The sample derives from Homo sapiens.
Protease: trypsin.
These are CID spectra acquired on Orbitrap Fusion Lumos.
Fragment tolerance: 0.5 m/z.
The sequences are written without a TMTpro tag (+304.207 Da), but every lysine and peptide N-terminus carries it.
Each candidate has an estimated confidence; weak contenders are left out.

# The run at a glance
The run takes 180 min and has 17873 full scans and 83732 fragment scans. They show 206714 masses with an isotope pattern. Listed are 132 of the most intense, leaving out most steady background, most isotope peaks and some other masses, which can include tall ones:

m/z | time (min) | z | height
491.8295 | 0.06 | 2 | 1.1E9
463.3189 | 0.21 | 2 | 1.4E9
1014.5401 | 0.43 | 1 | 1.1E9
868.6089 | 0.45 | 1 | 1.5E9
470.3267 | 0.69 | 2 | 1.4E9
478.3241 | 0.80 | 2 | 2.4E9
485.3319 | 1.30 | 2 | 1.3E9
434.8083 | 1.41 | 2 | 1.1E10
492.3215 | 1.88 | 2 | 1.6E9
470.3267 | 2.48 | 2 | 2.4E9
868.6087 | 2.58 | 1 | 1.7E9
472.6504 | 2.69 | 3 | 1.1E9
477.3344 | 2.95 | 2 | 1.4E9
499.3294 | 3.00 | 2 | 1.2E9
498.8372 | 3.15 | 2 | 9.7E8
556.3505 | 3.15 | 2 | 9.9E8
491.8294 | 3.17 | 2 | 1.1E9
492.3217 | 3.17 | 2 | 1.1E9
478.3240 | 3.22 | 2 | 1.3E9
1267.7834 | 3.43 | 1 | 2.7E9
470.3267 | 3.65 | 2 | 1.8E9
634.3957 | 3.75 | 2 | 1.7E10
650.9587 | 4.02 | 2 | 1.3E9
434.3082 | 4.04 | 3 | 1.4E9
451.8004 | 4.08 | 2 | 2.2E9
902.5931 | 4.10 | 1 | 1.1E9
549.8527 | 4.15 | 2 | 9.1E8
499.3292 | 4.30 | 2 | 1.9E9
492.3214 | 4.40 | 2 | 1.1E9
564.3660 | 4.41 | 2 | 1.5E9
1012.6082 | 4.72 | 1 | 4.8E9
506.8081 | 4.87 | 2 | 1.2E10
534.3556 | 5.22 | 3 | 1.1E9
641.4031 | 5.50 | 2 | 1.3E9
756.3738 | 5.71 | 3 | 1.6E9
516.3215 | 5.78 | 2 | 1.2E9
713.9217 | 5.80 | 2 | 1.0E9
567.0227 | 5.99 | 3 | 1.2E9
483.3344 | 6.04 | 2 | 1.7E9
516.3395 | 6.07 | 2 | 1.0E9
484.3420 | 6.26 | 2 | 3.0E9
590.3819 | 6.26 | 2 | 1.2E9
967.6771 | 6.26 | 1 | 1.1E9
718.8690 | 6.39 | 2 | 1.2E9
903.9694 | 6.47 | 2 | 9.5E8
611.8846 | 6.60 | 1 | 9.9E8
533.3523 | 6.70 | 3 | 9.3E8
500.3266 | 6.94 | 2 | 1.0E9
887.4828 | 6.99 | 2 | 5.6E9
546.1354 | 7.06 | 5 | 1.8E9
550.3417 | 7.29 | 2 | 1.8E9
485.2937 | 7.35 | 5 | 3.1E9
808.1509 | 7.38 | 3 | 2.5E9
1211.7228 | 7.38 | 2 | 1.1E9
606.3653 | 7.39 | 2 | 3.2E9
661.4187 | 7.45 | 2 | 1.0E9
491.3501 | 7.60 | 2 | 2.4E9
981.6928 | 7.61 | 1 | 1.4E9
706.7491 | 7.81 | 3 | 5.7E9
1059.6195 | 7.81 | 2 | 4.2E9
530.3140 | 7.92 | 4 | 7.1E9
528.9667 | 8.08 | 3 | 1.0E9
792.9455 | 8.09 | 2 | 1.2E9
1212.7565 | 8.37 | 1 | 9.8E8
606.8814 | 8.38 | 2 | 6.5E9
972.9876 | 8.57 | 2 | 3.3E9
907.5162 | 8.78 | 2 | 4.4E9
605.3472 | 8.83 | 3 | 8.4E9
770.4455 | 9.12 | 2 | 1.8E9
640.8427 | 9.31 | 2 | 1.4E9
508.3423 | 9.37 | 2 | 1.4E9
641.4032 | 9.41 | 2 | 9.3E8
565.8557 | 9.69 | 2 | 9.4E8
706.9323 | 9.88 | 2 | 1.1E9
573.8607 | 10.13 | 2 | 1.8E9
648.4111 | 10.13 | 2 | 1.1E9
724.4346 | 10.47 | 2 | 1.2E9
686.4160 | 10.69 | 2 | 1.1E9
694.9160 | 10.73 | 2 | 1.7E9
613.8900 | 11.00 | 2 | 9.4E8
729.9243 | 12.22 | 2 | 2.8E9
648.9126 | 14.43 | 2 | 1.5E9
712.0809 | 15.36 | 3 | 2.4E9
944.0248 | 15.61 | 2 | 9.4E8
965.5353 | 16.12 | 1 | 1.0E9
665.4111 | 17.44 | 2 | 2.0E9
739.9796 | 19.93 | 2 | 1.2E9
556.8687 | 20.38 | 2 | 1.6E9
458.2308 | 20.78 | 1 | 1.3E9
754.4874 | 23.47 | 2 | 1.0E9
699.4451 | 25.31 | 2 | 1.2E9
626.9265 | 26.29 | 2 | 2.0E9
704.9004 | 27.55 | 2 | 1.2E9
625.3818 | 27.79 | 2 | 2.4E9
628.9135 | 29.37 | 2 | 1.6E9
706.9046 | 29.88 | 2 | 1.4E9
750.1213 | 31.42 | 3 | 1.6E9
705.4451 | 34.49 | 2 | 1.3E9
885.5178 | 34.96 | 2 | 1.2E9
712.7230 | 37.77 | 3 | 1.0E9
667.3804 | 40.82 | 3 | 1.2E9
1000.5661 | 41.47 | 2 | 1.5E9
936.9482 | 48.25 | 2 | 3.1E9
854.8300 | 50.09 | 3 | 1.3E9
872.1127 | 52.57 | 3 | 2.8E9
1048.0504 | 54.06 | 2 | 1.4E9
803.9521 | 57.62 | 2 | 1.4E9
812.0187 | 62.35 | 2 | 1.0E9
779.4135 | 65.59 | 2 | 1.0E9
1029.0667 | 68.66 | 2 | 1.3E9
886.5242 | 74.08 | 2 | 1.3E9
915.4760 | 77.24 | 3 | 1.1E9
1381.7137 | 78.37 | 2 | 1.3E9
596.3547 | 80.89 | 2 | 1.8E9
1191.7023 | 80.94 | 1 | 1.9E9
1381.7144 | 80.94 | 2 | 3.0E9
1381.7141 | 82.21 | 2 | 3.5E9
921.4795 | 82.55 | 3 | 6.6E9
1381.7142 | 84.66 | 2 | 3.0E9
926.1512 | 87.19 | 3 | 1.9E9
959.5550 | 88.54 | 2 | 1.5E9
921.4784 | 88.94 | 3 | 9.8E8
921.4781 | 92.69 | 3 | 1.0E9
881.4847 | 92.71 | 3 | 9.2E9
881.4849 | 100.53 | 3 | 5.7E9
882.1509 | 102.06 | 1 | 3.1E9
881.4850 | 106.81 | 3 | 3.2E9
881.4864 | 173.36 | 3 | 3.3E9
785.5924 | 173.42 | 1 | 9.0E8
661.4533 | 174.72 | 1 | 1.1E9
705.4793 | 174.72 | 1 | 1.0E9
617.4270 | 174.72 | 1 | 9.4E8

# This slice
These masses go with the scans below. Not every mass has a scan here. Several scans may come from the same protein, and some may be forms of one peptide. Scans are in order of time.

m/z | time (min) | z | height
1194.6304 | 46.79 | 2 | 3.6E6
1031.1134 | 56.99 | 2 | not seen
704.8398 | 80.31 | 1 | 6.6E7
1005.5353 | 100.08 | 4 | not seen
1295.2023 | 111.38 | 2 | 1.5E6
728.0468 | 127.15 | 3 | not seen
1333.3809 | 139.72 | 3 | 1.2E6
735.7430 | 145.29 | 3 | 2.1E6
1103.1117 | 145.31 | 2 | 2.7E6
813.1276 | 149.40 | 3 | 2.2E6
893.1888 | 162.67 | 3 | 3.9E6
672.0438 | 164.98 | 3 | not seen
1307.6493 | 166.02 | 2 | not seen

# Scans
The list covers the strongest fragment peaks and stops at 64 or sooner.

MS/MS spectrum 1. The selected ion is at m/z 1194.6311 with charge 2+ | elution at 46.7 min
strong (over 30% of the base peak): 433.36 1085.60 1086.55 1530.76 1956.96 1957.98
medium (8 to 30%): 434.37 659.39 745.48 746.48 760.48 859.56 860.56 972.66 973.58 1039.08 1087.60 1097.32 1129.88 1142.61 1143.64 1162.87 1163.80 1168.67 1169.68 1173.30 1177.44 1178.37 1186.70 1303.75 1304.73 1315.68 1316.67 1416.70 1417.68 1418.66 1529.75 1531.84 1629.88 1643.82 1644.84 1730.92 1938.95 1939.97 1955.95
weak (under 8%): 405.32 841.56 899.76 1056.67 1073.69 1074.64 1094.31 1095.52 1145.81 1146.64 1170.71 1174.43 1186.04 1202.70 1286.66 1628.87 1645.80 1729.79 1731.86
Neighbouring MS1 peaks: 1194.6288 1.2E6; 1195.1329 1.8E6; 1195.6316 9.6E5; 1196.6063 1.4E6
Assigned peaks:
433.36 b1
1085.60 y9
745.48 y6
972.66 b6
859.56 b5
1955.95 y17
1529.75 y13
1416.70 y12
973.58 b6 iso1
1303.75 b9
1315.68 y11
1643.82 b12
1169.68 y10-NH3
434.37 b1 iso1
760.48 b4
1938.95 y17-NH3
659.39 b3
1186.70 y10
1168.67 y10-H2O
1939.97 y17-NH3 iso1
841.56 b5-H2O
1170.71 y10-NH3 iso1
1056.67 b7-NH3
1073.69 b7
405.32 a1
1286.66 b9-NH3
1729.79 y15
1628.87 y14
1202.70 b8
Candidate sequences: {"QPETVLTETPQDTIELNR": "very strong, 99%"}

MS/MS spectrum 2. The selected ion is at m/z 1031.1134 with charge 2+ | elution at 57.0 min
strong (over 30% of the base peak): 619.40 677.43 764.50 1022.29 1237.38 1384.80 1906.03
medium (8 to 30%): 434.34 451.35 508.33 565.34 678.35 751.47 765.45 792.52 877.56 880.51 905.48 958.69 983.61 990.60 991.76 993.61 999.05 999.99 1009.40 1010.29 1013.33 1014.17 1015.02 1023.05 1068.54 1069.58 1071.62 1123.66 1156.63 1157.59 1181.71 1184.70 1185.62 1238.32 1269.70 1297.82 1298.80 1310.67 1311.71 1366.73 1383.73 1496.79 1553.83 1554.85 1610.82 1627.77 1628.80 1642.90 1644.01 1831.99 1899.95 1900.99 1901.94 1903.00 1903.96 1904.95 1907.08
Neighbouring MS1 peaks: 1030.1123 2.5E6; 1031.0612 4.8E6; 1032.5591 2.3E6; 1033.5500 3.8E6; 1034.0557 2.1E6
Assigned peaks:
1022.29 p-H2O^2
764.50 y4
677.43 y3
1384.80 b10
1297.82 b9
1184.70 b8
451.35 y1
990.60 y6
877.56 y5
1642.90 y12
1071.62 b7
1610.82 b12
1644.01 y12 iso1
765.45 y4 iso1
1366.73 b10-H2O
1298.80 b9 iso1
434.34 y1-NH3
1185.62 b8 iso1
991.76 y6 iso1
Candidate sequences: {"NPSINQILLSPEK": "very strong, 99%"}

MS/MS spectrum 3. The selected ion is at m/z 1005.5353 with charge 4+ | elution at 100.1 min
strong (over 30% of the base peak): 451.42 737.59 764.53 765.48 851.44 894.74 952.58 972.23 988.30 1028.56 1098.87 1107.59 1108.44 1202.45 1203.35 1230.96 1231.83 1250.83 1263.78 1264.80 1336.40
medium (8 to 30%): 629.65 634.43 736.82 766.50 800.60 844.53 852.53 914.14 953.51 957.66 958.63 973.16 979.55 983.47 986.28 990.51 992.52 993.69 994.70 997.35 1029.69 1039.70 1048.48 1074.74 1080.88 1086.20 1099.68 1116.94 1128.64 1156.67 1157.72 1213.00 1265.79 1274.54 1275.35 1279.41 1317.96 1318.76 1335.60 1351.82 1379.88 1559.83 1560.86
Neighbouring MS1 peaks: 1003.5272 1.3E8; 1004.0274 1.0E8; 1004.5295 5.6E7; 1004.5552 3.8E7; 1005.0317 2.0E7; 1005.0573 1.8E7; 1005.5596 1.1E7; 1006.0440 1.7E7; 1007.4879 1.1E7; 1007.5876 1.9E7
Assigned peaks:
764.53 y7
1230.96 y24^2
1202.45 y23^2
972.23 b16^2
1263.78 y12
952.58 y9
851.44 y8
894.74 y17^2
1028.56 b7
1107.59 b19-H2O^2
844.53 b5
953.51 y9 iso1
852.53 y8 iso1
1317.96 y26^2
1335.60 b23^2
957.66 b6
1274.54 y25^2
634.43 b3
1116.94 b19^2
1559.83 b12
Candidate sequences: {"EVTPILAQTQSSGPQTSTTPQVLSPTITSPPNALPR": "strong, 90%"}

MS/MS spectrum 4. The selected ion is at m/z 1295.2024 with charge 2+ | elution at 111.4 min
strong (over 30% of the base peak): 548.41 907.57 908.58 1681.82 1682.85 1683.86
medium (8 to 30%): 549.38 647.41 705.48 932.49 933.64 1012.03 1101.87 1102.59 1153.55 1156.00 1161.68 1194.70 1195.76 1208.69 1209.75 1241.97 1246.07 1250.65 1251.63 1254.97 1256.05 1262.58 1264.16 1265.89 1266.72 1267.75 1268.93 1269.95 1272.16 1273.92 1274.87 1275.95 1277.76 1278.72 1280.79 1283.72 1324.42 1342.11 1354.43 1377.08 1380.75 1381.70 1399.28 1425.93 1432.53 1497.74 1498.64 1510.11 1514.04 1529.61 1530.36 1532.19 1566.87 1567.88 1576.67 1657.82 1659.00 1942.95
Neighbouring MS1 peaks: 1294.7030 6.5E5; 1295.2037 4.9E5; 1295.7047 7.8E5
Assigned peaks:
1682.85 b12
548.41 y2
907.57 y5
1683.86 b12 iso1
908.58 y5 iso1
1381.70 b10
549.38 y2 iso1
1567.88 b11
1208.69 y7
1942.95 b14
933.64 b6
1153.55 b8
705.48 b4
647.41 y3
Candidate sequences: {"LATDN(+0.98)IGYIDWDPYVPK": "weak, 45%", "LATDNIGYIDWDPYVPK via the M+1 peak": "weak, 45%"}
Either deamidation, or the instrument picked a heavier isotope.

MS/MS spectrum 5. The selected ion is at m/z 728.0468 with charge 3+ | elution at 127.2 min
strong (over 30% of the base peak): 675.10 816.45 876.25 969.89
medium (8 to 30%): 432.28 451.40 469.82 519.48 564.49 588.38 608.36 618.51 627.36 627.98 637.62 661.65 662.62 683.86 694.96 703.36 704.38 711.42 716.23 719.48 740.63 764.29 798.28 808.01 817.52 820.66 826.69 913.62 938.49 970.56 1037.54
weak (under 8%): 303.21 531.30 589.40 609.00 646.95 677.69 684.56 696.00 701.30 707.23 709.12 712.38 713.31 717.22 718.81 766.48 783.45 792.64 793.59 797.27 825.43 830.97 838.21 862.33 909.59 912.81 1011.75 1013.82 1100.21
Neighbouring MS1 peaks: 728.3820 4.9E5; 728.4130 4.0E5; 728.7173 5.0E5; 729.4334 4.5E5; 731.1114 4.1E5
Assigned peaks:
675.10 b9-H2O^2
876.25 b13^2
816.45 y7
618.51 b8-H2O^2
627.36 b8^2
703.36 y6
588.38 y5
826.69 b12^2
519.48 b6^2
432.28 y3
683.86 b9^2
740.63 b10^2
817.52 y7 iso1
469.82 b5^2
938.49 b5
704.38 y6 iso1
1037.54 b6
711.42 b3
798.28 b11^2
589.40 y5 iso1
303.21 y2
825.43 b4
531.30 y4
Candidate sequences: {"NYENLVDTLLDGVEQR": "very strong, 99%"}

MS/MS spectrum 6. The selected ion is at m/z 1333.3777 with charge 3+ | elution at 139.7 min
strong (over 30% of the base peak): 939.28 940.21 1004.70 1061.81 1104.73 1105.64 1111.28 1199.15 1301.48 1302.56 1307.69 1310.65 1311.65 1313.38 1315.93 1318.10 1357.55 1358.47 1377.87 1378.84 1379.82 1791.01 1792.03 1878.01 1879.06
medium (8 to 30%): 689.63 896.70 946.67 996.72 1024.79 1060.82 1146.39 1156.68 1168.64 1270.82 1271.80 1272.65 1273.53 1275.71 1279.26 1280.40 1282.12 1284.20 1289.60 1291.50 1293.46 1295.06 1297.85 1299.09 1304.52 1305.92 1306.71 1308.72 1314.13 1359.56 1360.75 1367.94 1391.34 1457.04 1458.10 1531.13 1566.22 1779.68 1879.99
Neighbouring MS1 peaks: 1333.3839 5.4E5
Assigned peaks:
939.28 y16^2
1377.87 y11
1310.65 b22^2
1004.70 b16^2
1104.73 b18^2
689.63 y11^2
Candidate sequences: {"YSLN(+0.98)TDSSVSYIDSAVISPDTVPLGTGTSILSK via the M+1 peak": "weak, 50%", "YSLNTDSSVSYIDSAVISPDTVPLGTGTSILSK via the M+2 peak": "very weak, 10%"}
Either deamidation, or the instrument picked a heavier isotope.

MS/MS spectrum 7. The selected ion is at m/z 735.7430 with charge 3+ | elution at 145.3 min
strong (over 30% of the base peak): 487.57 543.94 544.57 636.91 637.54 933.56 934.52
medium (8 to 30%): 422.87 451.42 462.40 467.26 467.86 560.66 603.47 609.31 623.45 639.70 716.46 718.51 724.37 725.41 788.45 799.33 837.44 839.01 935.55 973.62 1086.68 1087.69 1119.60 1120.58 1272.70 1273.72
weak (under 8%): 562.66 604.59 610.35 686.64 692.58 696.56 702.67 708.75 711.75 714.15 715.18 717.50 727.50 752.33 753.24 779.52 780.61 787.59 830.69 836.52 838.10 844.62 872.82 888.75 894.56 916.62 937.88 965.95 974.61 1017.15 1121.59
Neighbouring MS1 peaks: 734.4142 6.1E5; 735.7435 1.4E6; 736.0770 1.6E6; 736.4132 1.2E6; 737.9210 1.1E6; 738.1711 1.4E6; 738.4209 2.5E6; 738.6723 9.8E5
Assigned peaks:
933.56 y8
487.57 b6^2
543.94 b7^2
636.91 b8^2
1086.68 b7
560.66 y9^2
716.46 b4
1119.60 y9
467.26 y8^2
973.62 b6
603.47 b3
799.33 b12^2
1272.70 b8
609.31 y4
422.87 b5^2
462.40 y3
974.61 b6 iso1
836.52 y7
779.52 y6
717.50 b4 iso1
714.15 b10^2
844.62 b5
604.59 b3 iso1
610.35 y4 iso1
Candidate sequences: {"AVQLQELWPGGLFWTR": "very strong, 99%"}

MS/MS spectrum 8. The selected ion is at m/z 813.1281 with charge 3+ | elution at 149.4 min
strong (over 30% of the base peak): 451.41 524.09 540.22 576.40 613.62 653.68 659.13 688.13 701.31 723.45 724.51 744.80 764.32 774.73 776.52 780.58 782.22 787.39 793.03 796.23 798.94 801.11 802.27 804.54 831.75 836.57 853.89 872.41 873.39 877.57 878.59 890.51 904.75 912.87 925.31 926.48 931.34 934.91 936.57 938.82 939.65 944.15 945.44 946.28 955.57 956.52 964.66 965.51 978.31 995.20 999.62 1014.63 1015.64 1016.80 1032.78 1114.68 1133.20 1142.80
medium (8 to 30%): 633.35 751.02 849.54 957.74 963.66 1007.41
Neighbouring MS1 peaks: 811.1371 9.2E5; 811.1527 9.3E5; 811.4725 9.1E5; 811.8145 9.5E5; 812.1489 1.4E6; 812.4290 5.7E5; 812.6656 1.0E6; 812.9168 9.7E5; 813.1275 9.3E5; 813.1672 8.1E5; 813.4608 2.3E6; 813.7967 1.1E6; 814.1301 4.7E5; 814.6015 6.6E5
Assigned peaks:
877.57 y7
576.40 b3
744.80 y12^2
1014.63 y8
723.45 b4
831.75 b12^2
776.52 y6
945.44 b14^2
836.57 b5
Candidate sequences: {"TVAFLNQFVVHTVQFLNR": "very strong, 98%"}

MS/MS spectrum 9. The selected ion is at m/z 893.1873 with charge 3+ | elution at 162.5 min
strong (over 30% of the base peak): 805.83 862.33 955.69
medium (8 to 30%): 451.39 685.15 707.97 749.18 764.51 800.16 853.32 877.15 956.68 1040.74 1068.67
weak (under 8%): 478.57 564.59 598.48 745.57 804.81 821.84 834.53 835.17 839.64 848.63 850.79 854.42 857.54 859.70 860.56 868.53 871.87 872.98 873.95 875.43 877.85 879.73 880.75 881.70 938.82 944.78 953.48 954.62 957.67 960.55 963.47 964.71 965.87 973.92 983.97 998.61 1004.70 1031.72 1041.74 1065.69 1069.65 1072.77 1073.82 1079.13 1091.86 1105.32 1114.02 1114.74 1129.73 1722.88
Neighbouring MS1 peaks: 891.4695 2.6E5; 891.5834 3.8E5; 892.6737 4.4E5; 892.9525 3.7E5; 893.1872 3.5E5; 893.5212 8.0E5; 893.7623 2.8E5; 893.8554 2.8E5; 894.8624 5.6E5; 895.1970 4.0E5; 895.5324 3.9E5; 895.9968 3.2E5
Assigned peaks:
805.83 b12^2
955.69 y5
862.33 b13^2
956.68 y5 iso1
685.15 b10^2
451.39 y1
1068.67 y6
1040.74 b16^2
853.32 b13-H2O^2
749.18 b11^2
745.57 y3
478.57 y5^2
998.61 b7
1031.72 b16-H2O^2
1069.65 y6 iso1
1105.32 b17-H2O^2
Candidate sequences: {"SFSTAVTEQLQLLPLFFK": "strong, 90%"}

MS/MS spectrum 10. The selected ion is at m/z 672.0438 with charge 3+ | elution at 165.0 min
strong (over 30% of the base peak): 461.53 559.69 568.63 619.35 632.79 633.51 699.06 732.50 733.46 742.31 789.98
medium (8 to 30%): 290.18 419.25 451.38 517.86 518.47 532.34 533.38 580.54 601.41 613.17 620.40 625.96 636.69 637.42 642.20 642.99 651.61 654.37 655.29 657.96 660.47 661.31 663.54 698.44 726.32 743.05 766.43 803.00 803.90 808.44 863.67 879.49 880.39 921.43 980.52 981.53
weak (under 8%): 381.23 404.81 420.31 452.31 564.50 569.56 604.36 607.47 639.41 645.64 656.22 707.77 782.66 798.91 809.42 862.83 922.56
Assigned peaks:
619.35 y5
568.63 b7^2
742.31 b10^2
732.50 y6 or y12^2
419.25 y3
620.40 y5 iso1
532.34 y4
642.20 b8^2
808.44 b4
980.52 y8
698.44 b9^2
879.49 y7
290.18 y2
809.42 b4 iso1
404.81 b4^2
420.31 y3 iso1
Candidate sequences: {"FVEQLITFLSLEDR": "very strong, 99%"}

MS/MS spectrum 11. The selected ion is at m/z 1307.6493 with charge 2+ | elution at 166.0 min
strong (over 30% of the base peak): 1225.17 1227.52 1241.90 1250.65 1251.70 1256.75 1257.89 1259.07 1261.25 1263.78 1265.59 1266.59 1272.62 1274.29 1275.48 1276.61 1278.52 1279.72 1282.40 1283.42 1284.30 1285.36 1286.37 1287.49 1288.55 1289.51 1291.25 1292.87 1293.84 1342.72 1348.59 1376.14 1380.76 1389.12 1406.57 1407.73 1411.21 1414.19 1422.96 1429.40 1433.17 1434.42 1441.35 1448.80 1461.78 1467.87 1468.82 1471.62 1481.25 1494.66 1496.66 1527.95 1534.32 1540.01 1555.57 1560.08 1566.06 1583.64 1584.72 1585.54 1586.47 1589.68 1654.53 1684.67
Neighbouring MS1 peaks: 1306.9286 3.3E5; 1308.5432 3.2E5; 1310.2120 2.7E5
Assigned peaks: no ion series assigned
Candidate sequences: unassigned

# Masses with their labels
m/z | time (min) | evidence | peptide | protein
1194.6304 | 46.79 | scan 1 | QPETVLTETPQDTIELNR | CDC27
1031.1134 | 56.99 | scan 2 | NPSINQILLSPEK | PSME4
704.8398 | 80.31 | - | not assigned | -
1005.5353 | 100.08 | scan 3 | EVTPILAQTQSSGPQTSTTPQVLSPTITSPPNALPR | CDC27
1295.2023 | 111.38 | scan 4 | LATDN(+0.98)IGYIDWDPYVPK (uncertain) | PSME4
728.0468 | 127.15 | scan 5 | NYENLVDTLLDGVEQR | PSME4
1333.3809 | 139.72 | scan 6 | YSLN(+0.98)TDSSVSYIDSAVISPDTVPLGTGTSILSK via the M+1 peak (uncertain) | CDC27, if the peptide is right
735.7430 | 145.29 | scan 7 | AVQLQELWPGGLFWTR | PSME4
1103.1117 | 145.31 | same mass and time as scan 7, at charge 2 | AVQLQELWPGGLFWTR | PSME4
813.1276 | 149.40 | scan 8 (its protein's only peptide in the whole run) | TVAFLNQFVVHTVQFLNR | WASHC3 (rests on one peptide)
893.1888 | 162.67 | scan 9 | SFSTAVTEQLQLLPLFFK | PSME4
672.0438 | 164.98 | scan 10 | FVEQLITFLSLEDR | PSME4
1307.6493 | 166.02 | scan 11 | not assigned | -

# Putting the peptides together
- Scans 1 and 3: 2 peptides of Cell division cycle protein 27 homolog (CDC27, P30260). These scans cover residues 197-214 and 341-376 of its 824 residues. Scan 6 may belong here too.
- Scans 2, 4, 5, 7, 9 and 10: 6 peptides of Proteasome activator complex subunit 4 (PSME4, Q14997). These scans cover residues 62-77, 262-278, 1112-1124, 1142-1157, 1318-1331 and 1588-1605 of its 1843 residues.